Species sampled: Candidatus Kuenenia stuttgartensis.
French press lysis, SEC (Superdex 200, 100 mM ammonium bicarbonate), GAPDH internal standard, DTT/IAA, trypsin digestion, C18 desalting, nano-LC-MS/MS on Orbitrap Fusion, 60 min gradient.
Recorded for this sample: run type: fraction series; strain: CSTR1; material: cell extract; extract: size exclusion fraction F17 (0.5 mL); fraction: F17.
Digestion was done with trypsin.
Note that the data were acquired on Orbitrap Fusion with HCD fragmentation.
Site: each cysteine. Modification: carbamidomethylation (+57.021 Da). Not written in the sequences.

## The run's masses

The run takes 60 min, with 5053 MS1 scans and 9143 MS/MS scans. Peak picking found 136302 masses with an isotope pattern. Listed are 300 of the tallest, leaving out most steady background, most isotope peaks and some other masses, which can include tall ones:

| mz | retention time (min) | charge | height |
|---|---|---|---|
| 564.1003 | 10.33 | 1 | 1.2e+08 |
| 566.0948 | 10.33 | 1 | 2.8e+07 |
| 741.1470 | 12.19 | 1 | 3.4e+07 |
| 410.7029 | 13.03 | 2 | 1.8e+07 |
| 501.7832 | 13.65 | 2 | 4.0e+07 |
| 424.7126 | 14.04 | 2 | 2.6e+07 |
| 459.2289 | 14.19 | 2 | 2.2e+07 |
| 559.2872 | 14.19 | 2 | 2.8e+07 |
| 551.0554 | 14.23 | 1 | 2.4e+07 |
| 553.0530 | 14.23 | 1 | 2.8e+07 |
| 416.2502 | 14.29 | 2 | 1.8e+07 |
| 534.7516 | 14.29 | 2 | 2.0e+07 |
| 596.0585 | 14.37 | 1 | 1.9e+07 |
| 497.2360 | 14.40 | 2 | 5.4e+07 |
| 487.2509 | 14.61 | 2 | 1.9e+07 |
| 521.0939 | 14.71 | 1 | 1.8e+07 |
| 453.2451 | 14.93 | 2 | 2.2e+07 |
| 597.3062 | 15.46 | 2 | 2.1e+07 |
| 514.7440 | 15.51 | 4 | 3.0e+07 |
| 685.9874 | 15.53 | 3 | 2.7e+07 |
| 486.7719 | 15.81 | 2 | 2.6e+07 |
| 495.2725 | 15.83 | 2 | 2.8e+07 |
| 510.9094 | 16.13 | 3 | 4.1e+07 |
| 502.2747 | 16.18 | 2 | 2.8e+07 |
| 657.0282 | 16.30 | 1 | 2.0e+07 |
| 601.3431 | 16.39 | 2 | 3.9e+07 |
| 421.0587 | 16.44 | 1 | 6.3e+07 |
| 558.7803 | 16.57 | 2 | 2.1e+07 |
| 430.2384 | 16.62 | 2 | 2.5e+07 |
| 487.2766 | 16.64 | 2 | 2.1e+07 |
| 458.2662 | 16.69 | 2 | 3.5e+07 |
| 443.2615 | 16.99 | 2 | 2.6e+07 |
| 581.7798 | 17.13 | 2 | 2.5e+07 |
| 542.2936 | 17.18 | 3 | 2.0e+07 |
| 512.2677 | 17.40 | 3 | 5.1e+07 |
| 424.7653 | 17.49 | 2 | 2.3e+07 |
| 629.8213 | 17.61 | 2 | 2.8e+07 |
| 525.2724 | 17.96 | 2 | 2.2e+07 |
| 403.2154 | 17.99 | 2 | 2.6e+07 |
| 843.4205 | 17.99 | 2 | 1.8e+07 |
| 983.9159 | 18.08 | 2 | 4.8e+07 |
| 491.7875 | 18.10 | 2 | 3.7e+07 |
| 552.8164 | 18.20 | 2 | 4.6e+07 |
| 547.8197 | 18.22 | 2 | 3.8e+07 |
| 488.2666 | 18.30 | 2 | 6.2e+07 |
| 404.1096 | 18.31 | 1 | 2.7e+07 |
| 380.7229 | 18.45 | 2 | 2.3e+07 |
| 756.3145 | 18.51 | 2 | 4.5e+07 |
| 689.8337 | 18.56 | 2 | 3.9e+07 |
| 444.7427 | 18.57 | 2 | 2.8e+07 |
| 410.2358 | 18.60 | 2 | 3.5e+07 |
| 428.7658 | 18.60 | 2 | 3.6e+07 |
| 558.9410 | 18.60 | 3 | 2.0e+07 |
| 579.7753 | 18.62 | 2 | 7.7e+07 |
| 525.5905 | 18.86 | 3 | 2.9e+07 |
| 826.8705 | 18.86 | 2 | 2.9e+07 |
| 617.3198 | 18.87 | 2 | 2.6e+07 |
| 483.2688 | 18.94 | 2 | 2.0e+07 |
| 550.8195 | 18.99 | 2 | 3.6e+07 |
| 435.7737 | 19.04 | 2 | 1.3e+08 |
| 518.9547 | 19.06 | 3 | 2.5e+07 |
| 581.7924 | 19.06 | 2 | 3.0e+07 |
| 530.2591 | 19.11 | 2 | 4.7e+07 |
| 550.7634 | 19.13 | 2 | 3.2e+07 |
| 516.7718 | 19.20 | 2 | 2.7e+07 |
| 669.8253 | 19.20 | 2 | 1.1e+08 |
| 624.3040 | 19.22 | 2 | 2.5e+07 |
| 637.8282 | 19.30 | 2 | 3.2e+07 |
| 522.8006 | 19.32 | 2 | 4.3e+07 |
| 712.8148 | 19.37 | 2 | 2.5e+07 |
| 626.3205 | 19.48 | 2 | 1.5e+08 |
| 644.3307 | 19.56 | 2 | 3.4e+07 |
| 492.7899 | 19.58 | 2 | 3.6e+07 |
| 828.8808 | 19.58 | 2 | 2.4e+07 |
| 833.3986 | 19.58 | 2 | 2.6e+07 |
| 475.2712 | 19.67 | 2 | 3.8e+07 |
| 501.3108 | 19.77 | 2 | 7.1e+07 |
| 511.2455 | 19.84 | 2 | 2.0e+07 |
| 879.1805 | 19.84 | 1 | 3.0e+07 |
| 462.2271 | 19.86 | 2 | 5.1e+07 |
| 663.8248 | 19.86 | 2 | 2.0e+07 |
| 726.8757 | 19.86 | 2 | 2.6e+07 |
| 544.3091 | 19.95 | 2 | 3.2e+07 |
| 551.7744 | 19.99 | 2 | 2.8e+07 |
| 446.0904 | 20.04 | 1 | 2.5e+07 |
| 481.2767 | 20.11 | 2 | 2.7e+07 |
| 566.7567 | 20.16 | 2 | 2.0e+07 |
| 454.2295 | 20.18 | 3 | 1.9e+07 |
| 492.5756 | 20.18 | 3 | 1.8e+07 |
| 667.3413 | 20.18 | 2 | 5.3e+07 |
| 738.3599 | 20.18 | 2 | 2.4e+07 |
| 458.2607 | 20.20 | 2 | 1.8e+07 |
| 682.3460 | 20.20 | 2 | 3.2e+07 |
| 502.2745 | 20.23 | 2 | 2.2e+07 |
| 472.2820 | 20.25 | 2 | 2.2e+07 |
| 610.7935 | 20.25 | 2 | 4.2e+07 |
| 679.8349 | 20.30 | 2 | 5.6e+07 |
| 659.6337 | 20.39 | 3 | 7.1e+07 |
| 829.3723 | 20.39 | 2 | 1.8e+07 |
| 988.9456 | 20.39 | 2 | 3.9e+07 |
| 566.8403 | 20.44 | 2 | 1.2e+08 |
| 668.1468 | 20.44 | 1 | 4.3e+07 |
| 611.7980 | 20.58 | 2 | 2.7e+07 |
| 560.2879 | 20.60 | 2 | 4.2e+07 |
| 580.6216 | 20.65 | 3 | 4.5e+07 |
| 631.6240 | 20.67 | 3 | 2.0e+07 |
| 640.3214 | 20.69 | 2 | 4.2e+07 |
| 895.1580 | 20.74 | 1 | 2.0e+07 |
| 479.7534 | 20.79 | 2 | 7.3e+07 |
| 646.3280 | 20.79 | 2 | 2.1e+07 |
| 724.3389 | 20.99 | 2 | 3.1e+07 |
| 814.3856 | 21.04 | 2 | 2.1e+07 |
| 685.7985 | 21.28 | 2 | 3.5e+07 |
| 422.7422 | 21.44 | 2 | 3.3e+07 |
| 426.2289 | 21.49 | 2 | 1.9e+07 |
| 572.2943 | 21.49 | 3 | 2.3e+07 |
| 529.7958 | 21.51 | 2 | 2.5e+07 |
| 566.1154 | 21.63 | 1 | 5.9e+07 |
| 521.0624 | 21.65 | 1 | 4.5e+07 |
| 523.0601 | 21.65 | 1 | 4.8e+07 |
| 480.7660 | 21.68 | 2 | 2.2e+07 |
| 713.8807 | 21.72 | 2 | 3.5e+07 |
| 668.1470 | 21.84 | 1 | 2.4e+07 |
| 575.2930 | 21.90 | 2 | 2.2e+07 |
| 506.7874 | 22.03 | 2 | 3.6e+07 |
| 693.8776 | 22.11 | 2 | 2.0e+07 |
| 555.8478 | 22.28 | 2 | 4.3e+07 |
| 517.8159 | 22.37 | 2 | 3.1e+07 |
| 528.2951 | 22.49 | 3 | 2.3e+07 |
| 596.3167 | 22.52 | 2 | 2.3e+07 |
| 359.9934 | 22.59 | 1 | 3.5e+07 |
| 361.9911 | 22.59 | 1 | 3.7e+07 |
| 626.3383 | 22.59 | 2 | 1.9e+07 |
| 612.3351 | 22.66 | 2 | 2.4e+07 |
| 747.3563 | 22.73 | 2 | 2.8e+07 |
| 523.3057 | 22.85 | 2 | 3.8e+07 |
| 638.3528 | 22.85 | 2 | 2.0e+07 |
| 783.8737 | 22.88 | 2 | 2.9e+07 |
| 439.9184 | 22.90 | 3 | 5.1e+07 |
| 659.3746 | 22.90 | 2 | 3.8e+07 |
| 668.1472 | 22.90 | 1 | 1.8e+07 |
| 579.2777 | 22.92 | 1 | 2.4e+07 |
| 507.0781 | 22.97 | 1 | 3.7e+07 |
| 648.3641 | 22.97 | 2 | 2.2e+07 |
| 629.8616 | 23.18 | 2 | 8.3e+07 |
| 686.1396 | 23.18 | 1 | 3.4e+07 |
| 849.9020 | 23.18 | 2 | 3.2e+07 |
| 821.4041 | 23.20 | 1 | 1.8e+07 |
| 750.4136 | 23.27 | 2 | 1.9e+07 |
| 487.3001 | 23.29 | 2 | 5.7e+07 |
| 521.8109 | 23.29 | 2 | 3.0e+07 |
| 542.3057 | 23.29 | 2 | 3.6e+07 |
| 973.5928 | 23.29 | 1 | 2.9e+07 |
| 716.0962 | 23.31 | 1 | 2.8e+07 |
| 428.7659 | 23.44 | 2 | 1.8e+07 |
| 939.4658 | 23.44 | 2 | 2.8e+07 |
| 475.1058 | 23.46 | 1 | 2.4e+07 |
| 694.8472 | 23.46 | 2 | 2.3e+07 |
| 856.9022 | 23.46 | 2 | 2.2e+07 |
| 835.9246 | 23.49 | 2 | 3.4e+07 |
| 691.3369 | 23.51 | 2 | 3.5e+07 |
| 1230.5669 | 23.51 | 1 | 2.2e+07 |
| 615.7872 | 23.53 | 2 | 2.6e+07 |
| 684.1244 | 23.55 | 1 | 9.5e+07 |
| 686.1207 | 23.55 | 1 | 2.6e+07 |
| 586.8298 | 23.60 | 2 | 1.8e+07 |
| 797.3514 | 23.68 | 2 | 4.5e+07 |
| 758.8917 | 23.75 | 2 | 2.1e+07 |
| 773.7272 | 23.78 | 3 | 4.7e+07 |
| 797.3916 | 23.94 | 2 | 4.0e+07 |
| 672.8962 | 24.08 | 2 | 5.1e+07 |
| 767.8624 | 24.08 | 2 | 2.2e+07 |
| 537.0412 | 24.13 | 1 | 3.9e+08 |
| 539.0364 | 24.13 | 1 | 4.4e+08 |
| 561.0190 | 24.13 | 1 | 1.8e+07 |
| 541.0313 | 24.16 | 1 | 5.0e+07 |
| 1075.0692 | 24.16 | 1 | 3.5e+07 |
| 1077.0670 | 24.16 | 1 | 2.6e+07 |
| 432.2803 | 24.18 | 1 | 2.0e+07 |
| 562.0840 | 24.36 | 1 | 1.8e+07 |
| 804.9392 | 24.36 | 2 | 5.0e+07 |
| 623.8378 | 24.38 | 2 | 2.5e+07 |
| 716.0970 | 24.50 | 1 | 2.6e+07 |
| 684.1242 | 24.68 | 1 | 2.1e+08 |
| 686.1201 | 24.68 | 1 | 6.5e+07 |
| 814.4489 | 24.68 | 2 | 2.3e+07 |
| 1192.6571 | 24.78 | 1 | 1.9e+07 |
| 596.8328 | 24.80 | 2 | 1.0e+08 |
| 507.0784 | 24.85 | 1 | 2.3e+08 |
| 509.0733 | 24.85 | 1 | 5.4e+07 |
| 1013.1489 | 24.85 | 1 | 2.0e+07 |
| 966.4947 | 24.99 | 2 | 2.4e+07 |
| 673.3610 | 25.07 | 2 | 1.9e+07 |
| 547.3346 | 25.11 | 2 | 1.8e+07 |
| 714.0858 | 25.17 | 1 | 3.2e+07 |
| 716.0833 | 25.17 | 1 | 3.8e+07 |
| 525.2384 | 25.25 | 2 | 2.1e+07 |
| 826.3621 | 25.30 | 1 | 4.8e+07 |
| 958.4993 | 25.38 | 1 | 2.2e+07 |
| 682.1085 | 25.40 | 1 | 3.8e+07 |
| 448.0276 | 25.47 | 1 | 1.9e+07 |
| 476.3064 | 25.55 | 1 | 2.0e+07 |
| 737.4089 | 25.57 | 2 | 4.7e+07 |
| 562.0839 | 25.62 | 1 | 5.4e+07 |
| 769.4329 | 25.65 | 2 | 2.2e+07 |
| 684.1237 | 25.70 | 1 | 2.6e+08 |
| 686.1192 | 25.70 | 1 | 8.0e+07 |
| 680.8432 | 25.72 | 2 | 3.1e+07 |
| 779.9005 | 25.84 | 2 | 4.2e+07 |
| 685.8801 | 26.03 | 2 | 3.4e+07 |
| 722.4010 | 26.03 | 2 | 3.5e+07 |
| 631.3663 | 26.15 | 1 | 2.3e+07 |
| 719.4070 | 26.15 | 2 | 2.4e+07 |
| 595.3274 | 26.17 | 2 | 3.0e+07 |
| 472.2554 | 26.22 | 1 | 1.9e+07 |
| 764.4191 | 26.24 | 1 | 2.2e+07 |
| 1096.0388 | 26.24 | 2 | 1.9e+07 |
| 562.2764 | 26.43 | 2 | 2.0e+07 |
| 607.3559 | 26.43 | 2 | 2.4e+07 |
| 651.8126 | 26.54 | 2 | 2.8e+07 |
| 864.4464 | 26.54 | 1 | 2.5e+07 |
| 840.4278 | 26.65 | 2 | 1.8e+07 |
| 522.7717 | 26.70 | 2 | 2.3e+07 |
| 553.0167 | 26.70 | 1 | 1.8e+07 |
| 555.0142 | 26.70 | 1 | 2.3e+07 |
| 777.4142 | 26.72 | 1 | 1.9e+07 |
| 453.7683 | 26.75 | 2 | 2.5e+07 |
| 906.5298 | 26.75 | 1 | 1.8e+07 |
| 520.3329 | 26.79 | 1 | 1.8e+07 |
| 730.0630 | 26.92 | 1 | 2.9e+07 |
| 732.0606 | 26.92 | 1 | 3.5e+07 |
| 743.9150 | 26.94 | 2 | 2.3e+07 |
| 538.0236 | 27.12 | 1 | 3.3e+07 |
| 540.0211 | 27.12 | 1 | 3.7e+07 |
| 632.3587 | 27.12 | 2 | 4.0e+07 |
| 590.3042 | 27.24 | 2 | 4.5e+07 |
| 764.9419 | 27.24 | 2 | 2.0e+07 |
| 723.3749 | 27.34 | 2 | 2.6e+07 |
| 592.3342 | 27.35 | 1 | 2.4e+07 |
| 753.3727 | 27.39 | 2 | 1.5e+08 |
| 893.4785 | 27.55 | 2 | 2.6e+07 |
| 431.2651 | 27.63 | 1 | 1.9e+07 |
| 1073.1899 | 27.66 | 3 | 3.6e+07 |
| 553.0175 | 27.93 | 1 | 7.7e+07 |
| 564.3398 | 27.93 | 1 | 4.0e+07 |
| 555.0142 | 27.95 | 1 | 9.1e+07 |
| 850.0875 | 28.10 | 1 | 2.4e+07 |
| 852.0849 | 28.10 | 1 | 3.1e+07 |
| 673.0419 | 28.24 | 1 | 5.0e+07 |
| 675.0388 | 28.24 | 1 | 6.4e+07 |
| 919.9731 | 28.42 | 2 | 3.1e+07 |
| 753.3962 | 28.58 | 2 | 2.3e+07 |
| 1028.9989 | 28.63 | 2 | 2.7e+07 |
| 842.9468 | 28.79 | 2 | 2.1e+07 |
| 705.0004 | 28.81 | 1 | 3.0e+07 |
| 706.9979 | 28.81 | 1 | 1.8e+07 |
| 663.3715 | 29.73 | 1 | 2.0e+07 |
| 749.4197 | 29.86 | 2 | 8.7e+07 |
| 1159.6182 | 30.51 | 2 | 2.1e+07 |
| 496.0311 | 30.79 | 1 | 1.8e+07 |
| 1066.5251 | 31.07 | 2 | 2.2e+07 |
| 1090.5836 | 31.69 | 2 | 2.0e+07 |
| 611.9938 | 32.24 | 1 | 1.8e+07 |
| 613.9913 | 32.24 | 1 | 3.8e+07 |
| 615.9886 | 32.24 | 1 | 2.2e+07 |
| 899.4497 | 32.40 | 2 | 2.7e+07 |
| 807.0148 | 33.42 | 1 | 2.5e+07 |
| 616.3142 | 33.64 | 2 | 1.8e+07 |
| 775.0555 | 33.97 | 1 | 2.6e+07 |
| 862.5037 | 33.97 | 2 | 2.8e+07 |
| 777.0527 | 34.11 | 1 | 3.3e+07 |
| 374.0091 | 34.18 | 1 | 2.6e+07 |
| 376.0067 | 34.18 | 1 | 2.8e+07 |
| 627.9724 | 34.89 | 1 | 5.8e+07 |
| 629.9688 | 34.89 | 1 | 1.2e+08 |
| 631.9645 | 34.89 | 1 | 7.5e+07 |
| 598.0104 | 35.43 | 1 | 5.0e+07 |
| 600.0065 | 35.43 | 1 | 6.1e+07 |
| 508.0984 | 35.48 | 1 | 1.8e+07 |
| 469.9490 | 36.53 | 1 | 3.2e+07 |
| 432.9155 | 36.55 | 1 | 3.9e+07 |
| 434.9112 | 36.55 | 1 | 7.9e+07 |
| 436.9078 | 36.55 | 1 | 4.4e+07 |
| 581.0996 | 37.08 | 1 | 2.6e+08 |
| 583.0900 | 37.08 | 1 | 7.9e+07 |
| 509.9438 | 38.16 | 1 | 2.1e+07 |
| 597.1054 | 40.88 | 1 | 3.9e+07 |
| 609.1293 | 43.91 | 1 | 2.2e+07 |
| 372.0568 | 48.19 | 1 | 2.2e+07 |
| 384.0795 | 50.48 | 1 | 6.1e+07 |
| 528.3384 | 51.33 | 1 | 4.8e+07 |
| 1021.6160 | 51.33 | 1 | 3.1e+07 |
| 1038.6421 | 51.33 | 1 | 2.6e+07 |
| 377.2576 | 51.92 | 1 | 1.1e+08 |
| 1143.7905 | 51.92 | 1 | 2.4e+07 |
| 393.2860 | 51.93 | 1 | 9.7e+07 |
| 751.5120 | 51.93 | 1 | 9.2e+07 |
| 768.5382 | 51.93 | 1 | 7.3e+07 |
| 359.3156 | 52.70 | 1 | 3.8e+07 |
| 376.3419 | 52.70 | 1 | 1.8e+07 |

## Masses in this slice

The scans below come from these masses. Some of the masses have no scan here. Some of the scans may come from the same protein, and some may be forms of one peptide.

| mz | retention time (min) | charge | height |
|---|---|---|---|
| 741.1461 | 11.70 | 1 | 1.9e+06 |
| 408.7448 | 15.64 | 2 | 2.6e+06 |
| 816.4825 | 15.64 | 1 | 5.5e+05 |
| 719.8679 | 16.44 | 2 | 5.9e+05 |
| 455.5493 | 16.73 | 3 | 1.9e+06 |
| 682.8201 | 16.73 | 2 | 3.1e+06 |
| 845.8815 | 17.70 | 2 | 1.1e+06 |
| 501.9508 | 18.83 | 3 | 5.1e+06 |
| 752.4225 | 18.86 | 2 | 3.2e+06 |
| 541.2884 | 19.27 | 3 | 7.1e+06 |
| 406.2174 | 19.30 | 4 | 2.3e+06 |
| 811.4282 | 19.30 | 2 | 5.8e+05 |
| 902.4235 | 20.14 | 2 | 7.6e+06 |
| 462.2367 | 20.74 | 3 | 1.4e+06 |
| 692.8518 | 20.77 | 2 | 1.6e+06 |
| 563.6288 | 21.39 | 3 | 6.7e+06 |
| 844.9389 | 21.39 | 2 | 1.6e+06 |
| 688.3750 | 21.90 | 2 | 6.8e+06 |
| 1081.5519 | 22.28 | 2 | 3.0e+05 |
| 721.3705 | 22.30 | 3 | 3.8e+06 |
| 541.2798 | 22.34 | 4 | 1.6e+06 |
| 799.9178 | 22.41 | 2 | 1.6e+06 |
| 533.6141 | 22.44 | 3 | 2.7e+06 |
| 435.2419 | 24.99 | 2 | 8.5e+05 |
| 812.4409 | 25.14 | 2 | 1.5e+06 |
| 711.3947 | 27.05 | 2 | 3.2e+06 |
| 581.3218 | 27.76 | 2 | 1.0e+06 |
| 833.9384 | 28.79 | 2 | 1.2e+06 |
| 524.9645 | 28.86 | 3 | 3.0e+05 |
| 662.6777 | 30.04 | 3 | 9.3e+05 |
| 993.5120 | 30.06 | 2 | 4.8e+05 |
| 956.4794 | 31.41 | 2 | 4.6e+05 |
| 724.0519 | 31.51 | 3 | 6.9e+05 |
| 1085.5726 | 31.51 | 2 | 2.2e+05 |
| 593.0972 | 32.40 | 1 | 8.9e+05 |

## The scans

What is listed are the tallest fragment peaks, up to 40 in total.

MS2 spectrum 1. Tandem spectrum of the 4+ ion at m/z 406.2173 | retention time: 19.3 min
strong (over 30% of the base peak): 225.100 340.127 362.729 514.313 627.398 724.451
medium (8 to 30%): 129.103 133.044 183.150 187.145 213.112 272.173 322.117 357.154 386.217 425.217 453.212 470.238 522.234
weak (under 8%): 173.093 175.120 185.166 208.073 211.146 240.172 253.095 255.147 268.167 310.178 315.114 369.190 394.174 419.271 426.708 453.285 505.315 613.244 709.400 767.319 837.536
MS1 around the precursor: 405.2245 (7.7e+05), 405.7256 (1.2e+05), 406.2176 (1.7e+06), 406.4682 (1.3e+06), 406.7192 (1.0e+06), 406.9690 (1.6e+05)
Assigned peaks: 133.044 [immonium C(cam)], 173.093 [int. AT], 175.120 [y(1)], 183.150 [int. IP-CO], 211.146 [int. IP], 225.100 [b(2)], 253.095 [int. HD], 255.147 [y(2)-NH3], 272.173 [y(2)], 322.117 [b(3)-H2O], 340.127 [b(3)], 362.729 [y(6)^2], 369.190 [y(3)-NH3], 386.217 [y(3)], 419.271 [y(7)^2], 425.217 [a(4)], 453.212 [b(4)], 453.285 [int. PLKN], 505.315 [y(9)^2], 514.313 [y(4)], 613.244 [b(5)], 627.398 [y(5)], 724.451 [y(6)], 767.319 [b(7)-H2O], 837.536 [y(7)]
Likeliest peptide: SHDICATIPLKNPR
Match confidence: 99%

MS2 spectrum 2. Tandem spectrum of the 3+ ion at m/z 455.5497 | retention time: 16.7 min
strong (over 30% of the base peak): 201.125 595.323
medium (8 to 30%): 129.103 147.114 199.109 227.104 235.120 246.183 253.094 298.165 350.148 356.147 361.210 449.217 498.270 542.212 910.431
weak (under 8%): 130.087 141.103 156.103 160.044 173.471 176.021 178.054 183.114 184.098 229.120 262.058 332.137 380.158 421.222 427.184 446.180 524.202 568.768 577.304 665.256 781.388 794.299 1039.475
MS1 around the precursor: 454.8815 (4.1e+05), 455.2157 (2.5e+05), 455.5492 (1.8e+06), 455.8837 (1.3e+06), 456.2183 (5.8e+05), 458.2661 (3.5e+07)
Assigned peaks: 129.103 [y(1)-H2O], 130.087 [y(1)-NH3], 147.114 [y(1)], 199.109 [int. PE-CO], 201.125 [a(2)], 227.104 [int. PE], 229.120 [b(2)], 235.120 [int. PH], 246.183 [y(2)], 253.094 [int. HD], 298.165 [y(5)^2], 350.148 [int. DPH], 356.147 [int. PEE], 361.210 [y(3)], 427.184 [int. PEEA], 449.217 [int. PHDV], 498.270 [y(4)], 542.212 [int. PEEAD], 568.768 [y(10)^2], 595.323 [y(5)], 781.388 [y(7)], 910.431 [y(8)], 1039.475 [y(9)]
Likeliest peptide: DLPEEADPHDVK
Match confidence: 99%

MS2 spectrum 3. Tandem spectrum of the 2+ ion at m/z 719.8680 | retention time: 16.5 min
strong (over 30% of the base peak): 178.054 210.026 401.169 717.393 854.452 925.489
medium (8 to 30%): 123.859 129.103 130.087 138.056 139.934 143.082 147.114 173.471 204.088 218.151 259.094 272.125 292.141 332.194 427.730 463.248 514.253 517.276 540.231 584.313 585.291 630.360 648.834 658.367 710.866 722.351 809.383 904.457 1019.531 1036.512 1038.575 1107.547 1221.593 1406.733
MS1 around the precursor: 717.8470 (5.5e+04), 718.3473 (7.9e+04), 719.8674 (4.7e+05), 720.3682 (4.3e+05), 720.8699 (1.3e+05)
Assigned peaks: 129.103 [y(1)-H2O], 130.087 [y(1)-NH3], 143.082 [b(2)], 147.114 [y(1)], 218.151 [y(2)], 259.094 [int. EE], 272.125 [b(3)], 332.194 [y(3)], 401.169 [b(4)], 427.730 [y(8)^2], 463.248 [y(9)^2], 514.253 [b(5)], 517.276 [y(5)], 584.313 [y(11)^2], 585.291 [b(6)], 630.360 [y(6)], 648.834 [y(12)^2], 710.866 [parent-H2O^2], 717.393 [y(7)], 722.351 [b(7)], 809.383 [b(8)], 854.452 [y(8)], 904.457 [b(9)-H2O], 925.489 [y(9)], 1036.512 [b(10)], 1038.575 [y(10)], 1107.547 [b(11)], 1221.593 [b(12)]
Likeliest peptide: AAEELAHSINANAK
Match confidence: 99%

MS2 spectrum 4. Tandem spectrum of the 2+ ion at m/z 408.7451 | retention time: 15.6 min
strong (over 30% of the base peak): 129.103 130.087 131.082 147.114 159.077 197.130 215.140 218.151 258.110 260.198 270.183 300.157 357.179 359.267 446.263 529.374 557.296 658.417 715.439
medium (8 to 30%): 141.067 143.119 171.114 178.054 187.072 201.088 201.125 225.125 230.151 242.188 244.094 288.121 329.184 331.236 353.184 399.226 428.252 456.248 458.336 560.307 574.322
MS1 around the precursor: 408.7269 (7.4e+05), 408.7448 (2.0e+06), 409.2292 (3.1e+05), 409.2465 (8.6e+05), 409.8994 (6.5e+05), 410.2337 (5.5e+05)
Assigned peaks: 129.103 [y(1)-H2O], 130.087 [y(1)-NH3], 131.082 [a(2)], 141.067 [b(2)-H2O], 143.119 [int. AV-CO], 147.114 [y(1)], 159.077 [b(2)], 171.114 [int. AV], 187.072 [int. GE], 201.088 [int. EA], 242.188 [y(2)-H2O], 258.110 [int. GEA], 260.198 [y(2)], 270.183 [int. AVV], 288.121 [b(3)], 300.157 [int. EAV], 357.179 [int. GEAV], 359.267 [y(3)], 399.226 [int. EAVV], 458.336 [y(4)], 529.374 [y(5)], 557.296 [b(6)], 658.417 [y(6)], 715.439 [y(7)]
Likeliest peptide: TGEAVVLK
Match confidence: 99%

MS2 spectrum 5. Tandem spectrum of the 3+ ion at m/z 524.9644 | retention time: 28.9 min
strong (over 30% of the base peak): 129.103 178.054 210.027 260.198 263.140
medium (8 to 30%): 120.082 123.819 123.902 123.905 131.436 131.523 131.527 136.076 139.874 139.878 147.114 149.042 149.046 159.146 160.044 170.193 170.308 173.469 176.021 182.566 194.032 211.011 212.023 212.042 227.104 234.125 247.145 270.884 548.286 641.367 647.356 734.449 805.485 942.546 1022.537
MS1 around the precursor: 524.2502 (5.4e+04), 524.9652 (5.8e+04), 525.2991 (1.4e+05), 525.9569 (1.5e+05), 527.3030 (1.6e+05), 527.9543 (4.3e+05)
Assigned peaks: 120.082 [immonium F], 129.103 [y(1)-H2O], 136.076 [immonium Y], 147.114 [y(1)], 260.198 [y(2)], 641.367 [y(11)^2], 734.449 [y(6)], 805.485 [y(7)], 942.546 [y(8)]
Likeliest peptide: KYPELHAVIFDLK
Match confidence: 99%

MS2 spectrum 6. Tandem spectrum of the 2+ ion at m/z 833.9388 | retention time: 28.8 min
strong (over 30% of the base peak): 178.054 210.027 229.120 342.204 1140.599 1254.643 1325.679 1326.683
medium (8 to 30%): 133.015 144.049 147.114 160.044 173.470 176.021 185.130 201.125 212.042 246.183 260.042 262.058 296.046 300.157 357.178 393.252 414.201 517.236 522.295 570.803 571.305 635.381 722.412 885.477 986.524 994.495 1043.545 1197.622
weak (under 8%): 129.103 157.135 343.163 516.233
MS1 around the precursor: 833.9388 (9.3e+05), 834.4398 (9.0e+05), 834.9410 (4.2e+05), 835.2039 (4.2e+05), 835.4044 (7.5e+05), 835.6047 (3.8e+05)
Assigned peaks: 129.103 [y(1)-H2O], 147.114 [y(1)], 157.135 [int. IA-CO], 185.130 [int. IA], 201.125 [a(2)], 229.120 [b(2)], 246.183 [y(2)], 300.157 [int. DIA], 342.204 [b(3)], 357.178 [int. DIAG], 393.252 [y(3)], 522.295 [y(4)], 570.803 [y(10)^2], 571.305 [y(10)^2 13C], 635.381 [y(5)], 722.412 [y(6)], 885.477 [y(7)], 986.524 [y(8)], 1043.545 [y(9)], 1140.599 [y(10)], 1197.622 [y(11)], 1254.643 [y(12)], 1325.679 [y(13)], 1326.683 [y(13) 13C]
Likeliest peptide: LDIAGGPGTYSIEFVK
Match confidence: 99%

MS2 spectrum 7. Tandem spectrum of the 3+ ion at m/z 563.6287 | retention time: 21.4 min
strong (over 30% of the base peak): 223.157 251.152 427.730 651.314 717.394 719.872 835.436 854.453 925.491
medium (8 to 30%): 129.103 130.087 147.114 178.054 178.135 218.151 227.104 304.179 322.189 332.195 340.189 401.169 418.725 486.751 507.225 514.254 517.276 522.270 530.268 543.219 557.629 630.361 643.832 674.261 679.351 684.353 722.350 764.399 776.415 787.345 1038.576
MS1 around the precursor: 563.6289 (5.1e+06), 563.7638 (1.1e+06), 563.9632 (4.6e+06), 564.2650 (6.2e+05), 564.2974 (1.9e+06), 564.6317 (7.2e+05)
Against scan 3, this peptide measures about 250.14 Da heavier. Shared peaks include scan 3's y(3), y(5), y(6), y(7), y(8), y(8)^2, y(9) and y(10). Shifted by that mass: scan 3's b(3) to 522.270 (b(5) here), b(4) to 651.314 (b(6) here), b(5) to 764.399 (b(7) here), b(6) to 835.436 (b(8) here).
Assigned peaks: 129.103 [y(1)-H2O], 130.087 [y(1)-NH3], 147.114 [y(1)], 218.151 [y(2)], 223.157 [a(2)], 251.152 [b(2)], 304.179 [b(3)-H2O], 322.189 [b(3)], 332.195 [y(3)], 401.169 [int. AAEE], 418.725 [y(8)-H2O^2], 427.730 [y(8)^2], 486.751 [b(9)^2], 517.276 [y(5)], 522.270 [b(5)], 530.268 [b(10)^2], 557.629 [parent-H2O^3], 630.361 [y(6)], 643.832 [b(12)^2], 651.314 [b(6)], 679.351 [b(13)^2], 684.353 [y(13)^2], 717.394 [y(7)], 719.872 [y(14)^2], 764.399 [b(7)], 776.415 [y(15)^2], 835.436 [b(8)], 854.453 [y(8)], 925.491 [y(9)], 1038.576 [y(10)]
Likeliest peptide: HLAAEELAHSINANAK
Match confidence: 99%

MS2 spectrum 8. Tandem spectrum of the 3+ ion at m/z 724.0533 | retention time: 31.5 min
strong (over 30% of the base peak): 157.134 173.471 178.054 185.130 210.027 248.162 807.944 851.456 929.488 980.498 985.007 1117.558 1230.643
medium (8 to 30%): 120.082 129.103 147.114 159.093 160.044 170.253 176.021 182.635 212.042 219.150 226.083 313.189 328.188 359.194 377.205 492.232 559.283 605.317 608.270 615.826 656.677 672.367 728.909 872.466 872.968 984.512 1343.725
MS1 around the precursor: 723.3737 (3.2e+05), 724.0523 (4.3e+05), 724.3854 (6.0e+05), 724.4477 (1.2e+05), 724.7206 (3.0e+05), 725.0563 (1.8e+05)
Assigned peaks: 120.082 [immonium F], 129.103 [y(1)-H2O], 147.114 [y(1)], 157.134 [a(2)], 185.130 [b(2)], 248.162 [y(2)], 313.189 [b(3)], 328.188 [int. VLD], 359.194 [y(3)-H2O], 377.205 [y(3)], 492.232 [y(4)], 559.283 [y(9)^2], 605.317 [y(5)], 615.826 [y(10)^2], 672.367 [y(11)^2], 728.909 [y(12)^2], 807.944 [y(14)^2], 851.456 [y(7)], 872.466 [y(15)^2], 872.968 [y(15)^2 13C], 929.488 [y(16)^2], 980.498 [y(8)], 984.512 [y(17)-H2O^2], 985.007 [y(17)-NH3^2], 1117.558 [y(9)], 1230.643 [y(10)], 1343.725 [y(11)]
Likeliest peptide: ALQNEGTLIIHEFVLDETK
Match confidence: 99%

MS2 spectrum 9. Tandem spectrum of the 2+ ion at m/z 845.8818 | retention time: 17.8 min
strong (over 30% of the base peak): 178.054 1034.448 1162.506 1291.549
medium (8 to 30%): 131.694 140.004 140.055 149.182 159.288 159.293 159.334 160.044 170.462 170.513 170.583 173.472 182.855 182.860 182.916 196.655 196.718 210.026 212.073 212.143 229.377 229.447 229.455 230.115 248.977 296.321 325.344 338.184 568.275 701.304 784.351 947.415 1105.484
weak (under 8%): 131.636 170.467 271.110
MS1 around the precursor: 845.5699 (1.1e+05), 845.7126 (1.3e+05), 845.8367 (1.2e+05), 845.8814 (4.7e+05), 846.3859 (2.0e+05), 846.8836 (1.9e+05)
Assigned peaks: 230.115 [int. TQ], 338.184 [y(2)], 568.275 [y(4)], 701.304 [y(12)-H2O^2], 784.351 [y(6)], 947.415 [y(7)], 1034.448 [y(8)], 1105.484 [y(9)], 1162.506 [y(10)], 1291.549 [y(11)]
Likeliest peptide: IGTQEGASYSETEYR
Match confidence: 99%

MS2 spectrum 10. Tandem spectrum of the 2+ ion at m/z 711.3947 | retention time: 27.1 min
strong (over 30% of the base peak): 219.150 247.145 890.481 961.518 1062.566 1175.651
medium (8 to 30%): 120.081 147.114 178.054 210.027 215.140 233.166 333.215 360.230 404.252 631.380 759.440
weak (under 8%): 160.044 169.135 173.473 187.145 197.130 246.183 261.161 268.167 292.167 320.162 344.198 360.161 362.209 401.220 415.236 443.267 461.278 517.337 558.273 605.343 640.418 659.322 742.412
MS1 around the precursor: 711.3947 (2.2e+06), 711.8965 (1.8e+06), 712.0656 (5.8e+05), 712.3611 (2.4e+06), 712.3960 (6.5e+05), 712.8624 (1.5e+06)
Assigned peaks: 120.081 [immonium F], 147.114 [y(1)], 187.145 [int. IT-CO], 197.130 [int. IT-H2O], 215.140 [int. IT], 219.150 [a(2)], 233.166 [int. FI-CO], 246.183 [y(2)], 247.145 [b(2)], 261.161 [int. FI], 333.215 [y(3)], 344.198 [int. FIT-H2O], 360.230 [b(3)], 362.209 [int. FIT], 404.252 [y(4)], 443.267 [b(4)-H2O], 461.278 [b(4)], 517.337 [y(5)], 631.380 [y(6)], 742.412 [y(7)-NH3], 759.440 [y(7)], 890.481 [y(8)], 961.518 [y(9)], 1062.566 [y(10)], 1175.651 [y(11)]
Likeliest peptide: VFITAMQNIASVK
Match confidence: 99%

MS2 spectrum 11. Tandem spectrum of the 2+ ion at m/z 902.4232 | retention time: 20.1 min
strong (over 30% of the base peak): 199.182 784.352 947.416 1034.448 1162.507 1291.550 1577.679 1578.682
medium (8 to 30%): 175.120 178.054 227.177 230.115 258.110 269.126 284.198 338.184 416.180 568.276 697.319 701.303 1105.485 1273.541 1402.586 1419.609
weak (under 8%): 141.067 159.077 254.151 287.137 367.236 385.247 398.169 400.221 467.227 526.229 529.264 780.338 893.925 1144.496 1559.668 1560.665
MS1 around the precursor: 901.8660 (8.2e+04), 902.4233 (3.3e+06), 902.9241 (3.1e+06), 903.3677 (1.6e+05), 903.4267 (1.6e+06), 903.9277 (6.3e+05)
Against scan 9, the neutral mass is about 113.08 Da heavier. Shared peaks include that scan's y(2), y(4), y(6), y(7), y(8), y(9), y(10) and y(11).
Assigned peaks: 141.067 [int. GT-H2O], 159.077 [int. GT], 175.120 [y(1)], 199.182 [a(2)], 227.177 [b(2)], 230.115 [int. TQ], 258.110 [int. QE], 269.126 [int. GTQ-H2O], 284.198 [b(3)], 287.137 [int. GTQ], 338.184 [y(2)], 367.236 [b(4)-H2O], 385.247 [b(4)], 400.221 [int. IGTQ], 416.180 [int. GTQE], 467.227 [y(3)], 568.276 [y(4)], 697.319 [y(5)], 701.303 [y(12)-H2O^2], 780.338 [y(14)-H2O^2], 784.352 [y(6)], 947.416 [y(7)], 1034.448 [y(8)], 1105.485 [y(9)], 1144.496 [y(10)-H2O], 1162.507 [y(10)], 1273.541 [y(11)-H2O], 1291.550 [y(11)], 1402.586 [y(12)-NH3], 1419.609 [y(12)], 1559.668 [y(14)-H2O], 1560.665 [y(14)-NH3], 1577.679 [y(14)], 1578.682 [y(14) 13C]
Likeliest peptide: LIGTQEGASYSETEYR
Match confidence: 99%

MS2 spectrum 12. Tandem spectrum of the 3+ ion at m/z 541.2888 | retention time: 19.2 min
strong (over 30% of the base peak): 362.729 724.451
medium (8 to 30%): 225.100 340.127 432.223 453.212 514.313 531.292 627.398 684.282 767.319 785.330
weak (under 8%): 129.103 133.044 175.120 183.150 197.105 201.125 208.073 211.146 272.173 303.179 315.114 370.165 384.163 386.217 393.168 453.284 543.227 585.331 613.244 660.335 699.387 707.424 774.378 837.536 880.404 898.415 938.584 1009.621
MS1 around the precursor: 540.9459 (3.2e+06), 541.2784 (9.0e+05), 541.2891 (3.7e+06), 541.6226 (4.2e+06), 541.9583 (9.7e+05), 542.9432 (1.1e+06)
Same neutral mass as scan 1, at another charge and at about the same time. Shared peaks include scan 1's y(1), y(2), y(3), y(4), y(5), y(6), y(6)^2 and y(7).
Assigned peaks: 133.044 [immonium C(cam)], 175.120 [y(1)], 183.150 [int. IP-CO], 197.105 [a(2)], 211.146 [int. IP], 225.100 [b(2)], 272.173 [y(2)], 340.127 [b(3)], 362.729 [y(6)^2], 384.163 [b(7)-H2O^2], 386.217 [y(3)], 393.168 [b(7)^2], 453.212 [b(4)], 453.284 [int. PLKN], 514.313 [y(4)], 585.331 [y(10)^2], 613.244 [b(5)], 627.398 [y(5)], 684.282 [b(6)], 699.387 [y(12)^2], 707.424 [y(6)-NH3], 724.451 [y(6)], 767.319 [b(7)-H2O], 785.330 [b(7)], 837.536 [y(7)], 880.404 [b(8)-H2O], 898.415 [b(8)], 938.584 [y(8)], 1009.621 [y(9)]
Likeliest peptide: SHDICATIPLKNPR
Match confidence: 99%

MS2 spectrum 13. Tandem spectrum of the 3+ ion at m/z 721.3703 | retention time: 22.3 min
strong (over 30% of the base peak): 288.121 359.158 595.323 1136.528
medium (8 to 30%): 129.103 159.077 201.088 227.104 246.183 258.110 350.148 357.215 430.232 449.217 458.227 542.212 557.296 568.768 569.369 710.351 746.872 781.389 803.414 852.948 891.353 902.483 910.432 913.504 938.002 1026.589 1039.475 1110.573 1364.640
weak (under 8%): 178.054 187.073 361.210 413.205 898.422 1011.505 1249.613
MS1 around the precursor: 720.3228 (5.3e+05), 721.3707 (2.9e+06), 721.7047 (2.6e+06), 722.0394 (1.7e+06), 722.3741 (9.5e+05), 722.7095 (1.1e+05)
Compared with scan 2, this peptide measures about 797.46 Da heavier. Shared peaks include that scan's y(2), y(3), y(5), y(7), y(8), y(9) and y(10)^2. Shifted by that mass: that scan's b(2) to 1026.589 (b(10) here).
Assigned peaks: 129.103 [y(1)-H2O], 159.077 [b(2)], 187.073 [int. GE], 201.088 [int. EA], 227.104 [int. PE], 246.183 [y(2)], 258.110 [int. GEA], 288.121 [b(3)], 350.148 [int. DPH], 357.215 [int. LKD], 359.158 [b(4)], 361.210 [y(3)], 430.232 [a(5)], 449.217 [int. PHDV], 458.227 [b(5)], 542.212 [int. PEEAD], 557.296 [b(6)], 568.768 [y(10)^2], 595.323 [y(5)], 710.351 [y(6)], 746.872 [y(13)^2], 781.389 [y(7)], 803.414 [y(14)^2], 852.948 [y(15)^2], 902.483 [y(16)^2], 910.432 [y(8)], 913.504 [b(9)], 938.002 [y(17)^2], 1026.589 [b(10)], 1039.475 [y(9)], 1136.528 [y(10)], 1249.613 [y(11)], 1364.640 [y(12)]
Likeliest peptide: TGEAVVLKDLPEEADPHDVK
Match confidence: 99%

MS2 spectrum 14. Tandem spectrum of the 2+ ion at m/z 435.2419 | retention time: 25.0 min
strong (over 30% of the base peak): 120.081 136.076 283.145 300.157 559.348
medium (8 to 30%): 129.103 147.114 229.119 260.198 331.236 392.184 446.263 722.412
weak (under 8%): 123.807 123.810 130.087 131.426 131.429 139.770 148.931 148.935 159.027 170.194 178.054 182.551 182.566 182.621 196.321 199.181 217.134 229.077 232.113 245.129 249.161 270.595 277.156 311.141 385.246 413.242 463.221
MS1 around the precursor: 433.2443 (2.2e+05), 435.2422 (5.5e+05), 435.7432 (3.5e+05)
Assigned peaks: 120.081 [immonium F], 129.103 [y(1)-H2O], 130.087 [y(1)-NH3], 136.076 [immonium Y], 147.114 [y(1)], 229.119 [int. LD], 249.161 [int. YL-CO], 260.198 [y(2)], 277.156 [int. YL], 283.145 [a(2)], 300.157 [int. LDA], 311.141 [b(2)], 331.236 [y(3)], 392.184 [int. YLD], 413.242 [int. LDAL], 446.263 [y(4)], 463.221 [int. YLDA], 559.348 [y(5)], 722.412 [y(6)]
Likeliest peptide: FYLDALK
Match confidence: 99%

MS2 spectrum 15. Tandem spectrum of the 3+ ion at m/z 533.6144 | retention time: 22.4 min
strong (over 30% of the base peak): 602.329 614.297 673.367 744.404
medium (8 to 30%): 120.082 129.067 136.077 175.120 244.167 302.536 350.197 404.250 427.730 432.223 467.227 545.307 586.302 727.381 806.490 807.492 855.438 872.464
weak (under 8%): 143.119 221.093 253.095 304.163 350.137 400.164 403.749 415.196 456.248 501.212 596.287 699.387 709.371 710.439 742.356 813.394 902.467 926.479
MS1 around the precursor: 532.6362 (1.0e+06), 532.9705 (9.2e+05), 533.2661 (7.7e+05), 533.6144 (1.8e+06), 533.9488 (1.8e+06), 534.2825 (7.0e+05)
Assigned peaks: 120.082 [immonium F], 129.067 [int. AG], 175.120 [y(1)], 253.095 [int. HD], 304.163 [y(2)], 400.164 [int. HDF], 415.196 [y(3)-NH3], 427.730 [y(8)-H2O^2], 432.223 [y(3)], 467.227 [b(4)], 501.212 [int. THDF], 545.307 [y(4)], 586.302 [a(5)], 596.287 [b(5)-H2O], 602.329 [y(5)], 614.297 [b(5)], 673.367 [y(6)], 699.387 [a(6)], 709.371 [b(6)-H2O], 727.381 [b(6)], 744.404 [y(7)], 855.438 [b(7)], 872.464 [y(8)], 926.479 [b(8)]
Likeliest peptide: LTHDFIQAAGLQER
Match confidence: 99%

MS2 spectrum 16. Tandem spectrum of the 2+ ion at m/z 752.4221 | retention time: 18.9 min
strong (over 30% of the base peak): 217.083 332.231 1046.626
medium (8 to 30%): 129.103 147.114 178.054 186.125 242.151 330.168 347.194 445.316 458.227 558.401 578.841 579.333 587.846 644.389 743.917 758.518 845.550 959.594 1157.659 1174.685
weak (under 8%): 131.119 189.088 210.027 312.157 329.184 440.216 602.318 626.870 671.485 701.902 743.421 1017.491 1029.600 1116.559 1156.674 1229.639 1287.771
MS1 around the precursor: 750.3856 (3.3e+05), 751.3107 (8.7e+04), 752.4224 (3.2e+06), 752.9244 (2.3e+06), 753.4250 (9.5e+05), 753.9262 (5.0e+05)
Assigned peaks: 129.103 [y(1)-H2O], 147.114 [y(1)], 186.125 [int. GK], 189.088 [a(2)], 217.083 [b(2)], 242.151 [int. LQ], 312.157 [b(3)-H2O], 329.184 [int. LQS], 330.168 [b(3)], 332.231 [y(3)], 440.216 [b(4)-H2O], 445.316 [y(4)], 458.227 [b(4)], 558.401 [y(5)], 578.841 [y(11)-H2O^2], 579.333 [y(11)-NH3^2], 587.846 [y(11)^2], 644.389 [y(12)^2], 671.485 [y(6)], 701.902 [y(13)^2], 743.421 [parent-H2O^2], 743.917 [parent-NH3^2], 758.518 [y(7)], 845.550 [y(8)], 959.594 [y(9)], 1029.600 [y(10)-NH3], 1046.626 [y(10)], 1156.674 [y(11)-H2O], 1157.659 [y(11)-NH3], 1174.685 [y(11)], 1229.639 [b(12)], 1287.771 [y(12)]
Likeliest peptide: TDLQSNSSLIIGKK
Match confidence: 99%

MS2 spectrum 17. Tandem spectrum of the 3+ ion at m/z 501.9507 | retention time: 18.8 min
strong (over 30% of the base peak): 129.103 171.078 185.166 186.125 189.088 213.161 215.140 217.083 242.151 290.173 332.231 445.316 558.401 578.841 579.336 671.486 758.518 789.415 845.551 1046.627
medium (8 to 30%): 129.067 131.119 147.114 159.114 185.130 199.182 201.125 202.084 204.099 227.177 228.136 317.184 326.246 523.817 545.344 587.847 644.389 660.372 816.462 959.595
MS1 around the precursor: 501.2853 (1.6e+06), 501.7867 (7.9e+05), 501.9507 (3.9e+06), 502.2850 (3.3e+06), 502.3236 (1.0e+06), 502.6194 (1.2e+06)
Same neutral mass as scan 16, in a different charge state and at about the same time. Shared peaks include that scan's y(5), y(6), y(7), y(8), y(9), y(10), y(11)^2 and y(12)^2.
Assigned peaks: 129.103 [y(1)-H2O], 147.114 [y(1)], 186.125 [int. GK], 189.088 [a(2)], 199.182 [int. LI-CO], 201.125 [int. SL], 202.084 [int. SN], 217.083 [b(2)], 227.177 [int. LI], 242.151 [int. LQ], 332.231 [y(3)], 445.316 [y(4)], 523.817 [y(10)^2], 558.401 [y(5)], 578.841 [y(11)-H2O^2], 579.336 [y(11)-NH3^2], 587.847 [y(11)^2], 644.389 [y(12)^2], 671.486 [y(6)], 758.518 [y(7)], 845.551 [y(8)], 959.595 [y(9)], 1046.627 [y(10)]
Likeliest peptide: TDLQSNSSLIIGKK
Match confidence: 99%

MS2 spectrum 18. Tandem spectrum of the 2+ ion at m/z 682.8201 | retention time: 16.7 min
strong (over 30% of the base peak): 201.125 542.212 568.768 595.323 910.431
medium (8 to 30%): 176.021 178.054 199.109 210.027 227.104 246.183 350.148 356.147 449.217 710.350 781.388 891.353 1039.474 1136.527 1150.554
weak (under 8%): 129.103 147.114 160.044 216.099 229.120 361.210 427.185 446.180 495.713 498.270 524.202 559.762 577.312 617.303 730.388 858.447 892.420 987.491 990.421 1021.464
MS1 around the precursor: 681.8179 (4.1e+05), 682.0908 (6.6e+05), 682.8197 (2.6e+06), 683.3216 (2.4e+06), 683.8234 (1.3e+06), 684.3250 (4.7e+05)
Same neutral mass as scan 2, at another charge and at about the same time. Recurring here: that scan's y(2), y(3), y(4), y(5), y(7), y(8), y(9) and y(10)^2.
Assigned peaks: 129.103 [y(1)-H2O], 147.114 [y(1)], 199.109 [int. PE-CO], 201.125 [a(2)], 227.104 [int. PE], 229.120 [b(2)], 246.183 [y(2)], 350.148 [int. DPH], 356.147 [int. PEE], 361.210 [y(3)], 427.185 [int. PEEA], 449.217 [int. PHDV], 498.270 [y(4)], 542.212 [int. PEEAD], 559.762 [y(10)-H2O^2], 568.768 [y(10)^2], 577.312 [y(5)-H2O], 595.323 [y(5)], 710.350 [y(6)], 781.388 [y(7)], 892.420 [y(8)-H2O], 910.431 [y(8)], 1021.464 [y(9)-H2O], 1039.474 [y(9)], 1136.527 [y(10)]
Likeliest peptide: DLPEEADPHDVK
Match confidence: 99%

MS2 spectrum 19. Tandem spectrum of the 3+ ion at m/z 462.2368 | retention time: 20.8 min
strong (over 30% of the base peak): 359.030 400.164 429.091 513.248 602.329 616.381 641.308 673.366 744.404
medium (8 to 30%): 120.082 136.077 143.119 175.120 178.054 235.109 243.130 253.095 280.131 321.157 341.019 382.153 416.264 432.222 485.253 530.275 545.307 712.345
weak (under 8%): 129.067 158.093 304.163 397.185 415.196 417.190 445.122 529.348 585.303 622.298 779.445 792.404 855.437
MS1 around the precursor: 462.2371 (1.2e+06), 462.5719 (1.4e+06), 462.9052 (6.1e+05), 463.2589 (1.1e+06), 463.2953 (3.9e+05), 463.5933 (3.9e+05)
Compared with scan 15, the neutral mass is about 214.13 Da lighter. Shared peaks include that scan's y(1), y(2), y(3), y(4), y(5), y(6) and y(7). Moved by the same mass: scan 15's b(4) to 253.095 (b(2) here), b(5) to 400.164 (b(3) here), b(6) to 513.248 (b(4) here), b(7) to 641.308 (b(5) here), b(8) to 712.345 (b(6) here).
Assigned peaks: 120.082 [immonium F], 129.067 [int. AG], 158.093 [y(1)-NH3], 175.120 [y(1)], 253.095 [b(2)], 304.163 [y(2)], 321.157 [b(5)^2], 382.153 [b(3)-H2O], 400.164 [b(3)], 415.196 [y(3)-NH3], 432.222 [y(3)], 485.253 [a(4)], 513.248 [b(4)], 545.307 [y(4)], 585.303 [y(5)-NH3], 602.329 [y(5)], 641.308 [b(5)], 673.366 [y(6)], 712.345 [b(6)], 744.404 [y(7)], 855.437 [y(8)-NH3]
Likeliest peptide: HDFIQAAGLQER
Match confidence: 99%

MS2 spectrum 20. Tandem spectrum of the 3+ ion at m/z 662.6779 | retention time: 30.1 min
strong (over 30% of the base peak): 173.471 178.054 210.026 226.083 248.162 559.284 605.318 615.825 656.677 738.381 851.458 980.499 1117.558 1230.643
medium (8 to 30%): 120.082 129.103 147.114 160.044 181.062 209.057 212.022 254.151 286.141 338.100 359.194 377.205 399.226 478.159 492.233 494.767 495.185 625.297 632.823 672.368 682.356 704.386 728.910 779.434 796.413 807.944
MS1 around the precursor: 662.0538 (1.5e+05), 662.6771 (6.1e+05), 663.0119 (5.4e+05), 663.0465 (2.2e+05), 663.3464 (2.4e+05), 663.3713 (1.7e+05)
Against scan 8, this peptide measures about 184.13 Da lighter. Shared peaks include that scan's y(8), y(9), y(9)^2, y(10), y(10)^2, y(11)^2, y(12)^2 and y(14)^2.
Assigned peaks: 120.082 [immonium F], 129.103 [y(1)-H2O], 147.114 [y(1)], 226.083 [b(2)-NH3], 248.162 [y(2)], 359.194 [y(3)-H2O], 377.205 [y(3)], 492.233 [y(4)], 494.767 [b(9)-H2O^2], 559.284 [y(9)^2], 605.318 [y(5)], 615.825 [y(10)^2], 625.297 [b(6)-H2O], 632.823 [b(11)-H2O^2], 656.677 [parent-H2O^3], 672.368 [y(11)^2], 682.356 [b(12)-H2O^2], 704.386 [y(6)], 728.910 [y(12)^2], 738.381 [b(7)-H2O], 779.434 [y(13)^2], 796.413 [b(14)-H2O^2], 807.944 [y(14)^2], 851.458 [y(7)], 980.499 [y(8)], 1117.558 [y(9)], 1230.643 [y(10)]
Likeliest peptide: QNEGTLIIHEFVLDETK
Match confidence: 99%

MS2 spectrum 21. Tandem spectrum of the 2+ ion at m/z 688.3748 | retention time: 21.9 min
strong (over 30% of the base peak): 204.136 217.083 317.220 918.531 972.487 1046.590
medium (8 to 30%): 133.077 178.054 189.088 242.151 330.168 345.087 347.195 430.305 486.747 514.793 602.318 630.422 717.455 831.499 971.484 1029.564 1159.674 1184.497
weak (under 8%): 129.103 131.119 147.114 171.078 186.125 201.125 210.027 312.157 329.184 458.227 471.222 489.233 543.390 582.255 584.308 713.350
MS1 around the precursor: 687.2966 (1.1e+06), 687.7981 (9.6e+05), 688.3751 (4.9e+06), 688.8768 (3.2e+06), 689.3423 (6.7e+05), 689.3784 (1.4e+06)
Compared with scan 16, the neutral mass is about 128.09 Da lighter. The peaks in common include that scan's b(2), b(3), b(4) and y(1). Shifted by that mass: that scan's y(3) to 204.136 (y(2) here), y(4) to 317.220 (y(3) here), y(5) to 430.305 (y(4) here), y(6) to 543.390 (y(5) here), y(7) to 630.422 (y(6) here).
Assigned peaks: 129.103 [y(1)-H2O], 147.114 [y(1)], 186.125 [y(2)-H2O], 189.088 [a(2)], 201.125 [int. SL], 204.136 [y(2)], 217.083 [b(2)], 242.151 [int. LQ], 312.157 [b(3)-H2O], 317.220 [y(3)], 329.184 [int. LQS], 330.168 [b(3)], 430.305 [y(4)], 458.227 [b(4)], 514.793 [y(10)-H2O^2], 543.390 [y(5)], 630.422 [y(6)], 717.455 [y(7)], 831.499 [y(8)], 918.531 [y(9)], 1029.564 [y(10)-NH3], 1046.590 [y(10)], 1159.674 [y(11)]
Likeliest peptide: TDLQSNSSLIIGK
Match confidence: 99%

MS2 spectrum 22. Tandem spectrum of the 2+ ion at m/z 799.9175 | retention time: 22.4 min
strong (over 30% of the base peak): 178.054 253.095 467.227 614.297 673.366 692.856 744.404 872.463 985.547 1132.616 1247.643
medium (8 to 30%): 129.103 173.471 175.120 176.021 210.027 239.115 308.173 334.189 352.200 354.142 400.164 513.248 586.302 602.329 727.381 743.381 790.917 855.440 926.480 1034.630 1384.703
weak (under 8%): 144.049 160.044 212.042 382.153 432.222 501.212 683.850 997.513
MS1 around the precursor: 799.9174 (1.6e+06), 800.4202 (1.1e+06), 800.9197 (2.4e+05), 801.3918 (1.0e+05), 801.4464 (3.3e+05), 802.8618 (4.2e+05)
The same neutral mass as scan 15, at another charge and at about the same time. Shared peaks include scan 15's b(7), b(8), y(1), y(3), y(5), y(6), y(7) and y(8).
Assigned peaks: 175.120 [y(1)], 239.115 [int. TH], 253.095 [int. HD], 334.189 [b(3)-H2O], 352.200 [b(3)], 354.142 [int. THD], 400.164 [int. HDF], 432.222 [y(3)], 467.227 [b(4)], 501.212 [int. THDF], 513.248 [int. HDFI], 586.302 [a(5)], 602.329 [y(5)], 614.297 [b(5)], 673.366 [y(6)], 683.850 [y(12)-H2O^2], 692.856 [y(12)^2], 727.381 [b(6)], 743.381 [y(13)^2], 744.404 [y(7)], 790.917 [parent-H2O^2], 855.440 [b(7)], 872.463 [y(8)], 926.480 [b(8)], 985.547 [y(9)], 997.513 [b(9)], 1132.616 [y(10)], 1247.643 [y(11)], 1384.703 [y(12)]
Likeliest peptide: LTHDFIQAAGLQER
Match confidence: 99%

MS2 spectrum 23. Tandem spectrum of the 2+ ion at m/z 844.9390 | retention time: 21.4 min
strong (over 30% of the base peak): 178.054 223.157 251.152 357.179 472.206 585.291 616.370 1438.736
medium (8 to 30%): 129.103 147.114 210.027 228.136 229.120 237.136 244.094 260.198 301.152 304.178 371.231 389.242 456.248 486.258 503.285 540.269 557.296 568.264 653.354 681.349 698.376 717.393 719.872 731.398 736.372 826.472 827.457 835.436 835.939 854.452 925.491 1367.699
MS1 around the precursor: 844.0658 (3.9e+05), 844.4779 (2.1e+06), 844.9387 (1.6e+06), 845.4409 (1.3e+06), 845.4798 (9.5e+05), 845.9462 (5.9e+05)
The same neutral mass as scan 7, at another charge and at about the same time. Shared peaks include scan 7's b(2), b(8), y(1), y(7), y(8), y(9) and y(14)^2.
Assigned peaks: 129.103 [y(1)-H2O], 147.114 [y(1)], 223.157 [a(2)], 251.152 [b(2)], 304.178 [b(3)-H2O], 717.393 [y(7)], 719.872 [y(14)^2], 736.372 [b(14)^2], 835.436 [b(8)], 835.939 [parent-H2O^2], 854.452 [y(8)], 925.491 [y(9)], 1367.699 [y(13)], 1438.736 [y(14)]
Likeliest peptide: HLAAEELAHSINANAK
Match confidence: 90%

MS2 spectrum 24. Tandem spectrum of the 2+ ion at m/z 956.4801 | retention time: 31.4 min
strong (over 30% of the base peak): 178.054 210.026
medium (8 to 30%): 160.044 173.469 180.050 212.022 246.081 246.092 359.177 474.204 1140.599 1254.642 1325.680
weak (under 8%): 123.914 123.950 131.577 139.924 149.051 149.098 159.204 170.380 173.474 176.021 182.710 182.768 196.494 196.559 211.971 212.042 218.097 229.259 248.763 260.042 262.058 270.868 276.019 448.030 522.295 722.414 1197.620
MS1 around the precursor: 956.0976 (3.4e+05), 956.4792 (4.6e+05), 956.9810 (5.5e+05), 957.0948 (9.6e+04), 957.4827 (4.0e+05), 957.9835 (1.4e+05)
Relative to scan 6, this peptide measures about 245.08 Da heavier. Shared peaks include that scan's y(4), y(6), y(10), y(11), y(12) and y(13). Moved by the same mass: that scan's b(2) to 474.204 (b(4) here).
Assigned peaks: 218.097 [a(2)], 246.092 [b(2)], 359.177 [b(3)], 474.204 [b(4)], 522.295 [y(4)], 722.414 [y(6)], 1140.599 [y(10)], 1197.620 [y(11)], 1254.642 [y(12)], 1325.680 [y(13)]
Likeliest peptide: NMLDIAGGPGTYSIEFVK
Match confidence: 99%

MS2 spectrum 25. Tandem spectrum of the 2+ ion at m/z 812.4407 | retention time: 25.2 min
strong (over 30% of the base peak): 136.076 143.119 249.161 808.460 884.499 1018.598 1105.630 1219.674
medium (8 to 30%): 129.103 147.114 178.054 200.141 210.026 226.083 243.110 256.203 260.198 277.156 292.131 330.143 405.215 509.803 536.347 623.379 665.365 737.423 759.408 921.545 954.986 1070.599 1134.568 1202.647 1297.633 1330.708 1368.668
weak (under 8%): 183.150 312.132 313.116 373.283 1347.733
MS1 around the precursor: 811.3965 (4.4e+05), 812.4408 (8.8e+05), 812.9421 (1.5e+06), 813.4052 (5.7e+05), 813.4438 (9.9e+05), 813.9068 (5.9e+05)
Assigned peaks: 129.103 [y(1)-H2O], 136.076 [immonium Y], 147.114 [y(1)], 243.110 [int. QN], 249.161 [a(2)], 260.198 [y(2)], 277.156 [b(2)], 292.131 [int. YQ], 312.132 [int. QNS-H2O], 330.143 [int. QNS], 373.283 [y(3)], 405.215 [b(3)], 509.803 [y(9)^2], 536.347 [y(4)], 623.379 [y(5)], 665.365 [y(12)-H2O^2], 737.423 [y(6)], 808.460 [y(7)], 921.545 [y(8)], 1018.598 [y(9)], 1105.630 [y(10)], 1202.647 [y(11)-NH3], 1219.674 [y(11)], 1330.708 [y(12)-NH3], 1347.733 [y(12)]
Likeliest peptide: LYQNSPIANSYLIK
Match confidence: 99%

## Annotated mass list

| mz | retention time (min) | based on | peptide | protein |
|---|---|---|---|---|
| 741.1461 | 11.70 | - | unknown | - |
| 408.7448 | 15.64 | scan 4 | TGEAVVLK | tcmO |
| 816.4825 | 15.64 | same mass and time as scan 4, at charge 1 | TGEAVVLK | tcmO |
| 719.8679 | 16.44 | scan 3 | AAEELAHSINANAK | tcmO |
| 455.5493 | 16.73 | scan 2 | DLPEEADPHDVK | tcmO |
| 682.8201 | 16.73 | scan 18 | DLPEEADPHDVK | tcmO |
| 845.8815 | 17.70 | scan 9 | IGTQEGASYSETEYR | tcmO |
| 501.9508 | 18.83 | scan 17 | TDLQSNSSLIIGKK | tcmO |
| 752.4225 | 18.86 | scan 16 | TDLQSNSSLIIGKK | tcmO |
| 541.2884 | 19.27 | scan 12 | SHDICATIPLKNPR | tcmO |
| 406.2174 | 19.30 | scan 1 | SHDICATIPLKNPR | tcmO |
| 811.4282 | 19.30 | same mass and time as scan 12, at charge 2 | SHDICATIPLKNPR | tcmO |
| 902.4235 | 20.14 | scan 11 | LIGTQEGASYSETEYR | tcmO |
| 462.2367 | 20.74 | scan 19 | HDFIQAAGLQER | tcmO |
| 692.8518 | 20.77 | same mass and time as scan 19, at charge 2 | HDFIQAAGLQER | tcmO |
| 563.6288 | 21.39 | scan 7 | HLAAEELAHSINANAK | tcmO |
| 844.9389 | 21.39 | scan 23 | HLAAEELAHSINANAK | tcmO |
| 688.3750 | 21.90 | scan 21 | TDLQSNSSLIIGK | tcmO |
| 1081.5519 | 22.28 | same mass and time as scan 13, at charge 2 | TGEAVVLKDLPEEADPHDVK | tcmO |
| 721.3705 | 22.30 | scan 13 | TGEAVVLKDLPEEADPHDVK | tcmO |
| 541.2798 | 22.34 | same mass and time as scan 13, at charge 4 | TGEAVVLKDLPEEADPHDVK | tcmO |
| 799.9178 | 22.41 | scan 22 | LTHDFIQAAGLQER | tcmO |
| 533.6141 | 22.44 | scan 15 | LTHDFIQAAGLQER | tcmO |
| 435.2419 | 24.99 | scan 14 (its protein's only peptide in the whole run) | FYLDALK | Uncharacterized protein (Q1PXG4) (rests on one peptide) |
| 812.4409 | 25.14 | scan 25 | LYQNSPIANSYLIK | tcmO |
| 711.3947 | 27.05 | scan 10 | VFITAMQNIASVK | tcmO |
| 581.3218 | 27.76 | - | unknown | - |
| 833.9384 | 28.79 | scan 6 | LDIAGGPGTYSIEFVK | tcmO |
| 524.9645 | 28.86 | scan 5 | KYPELHAVIFDLK | tcmO |
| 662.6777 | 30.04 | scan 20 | QNEGTLIIHEFVLDETK | tcmO |
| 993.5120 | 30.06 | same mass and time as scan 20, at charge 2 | QNEGTLIIHEFVLDETK | tcmO |
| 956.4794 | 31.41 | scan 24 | NMLDIAGGPGTYSIEFVK | tcmO |
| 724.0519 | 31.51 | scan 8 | ALQNEGTLIIHEFVLDETK | tcmO |
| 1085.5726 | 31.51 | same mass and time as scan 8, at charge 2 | ALQNEGTLIIHEFVLDETK | tcmO |
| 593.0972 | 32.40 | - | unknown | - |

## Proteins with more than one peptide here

- Scans 1, 2, 3, 4, 5, 6, 7, 8, 9, 10, 11, 12, 13, 15, 16, 17, 18, 19, 20, 21, 22, 23, 24 and 25: 19 peptides of Putative tetracenomycin polyketide synthesis 8-O-methyltransferase (tcmO, Q1Q4M5, Kuenenia stuttgartiensis). These scans cover residues 41-56, 77-90, 119-196, 201-214, 259-277, 291-306 and 320-333 of its 333 residues.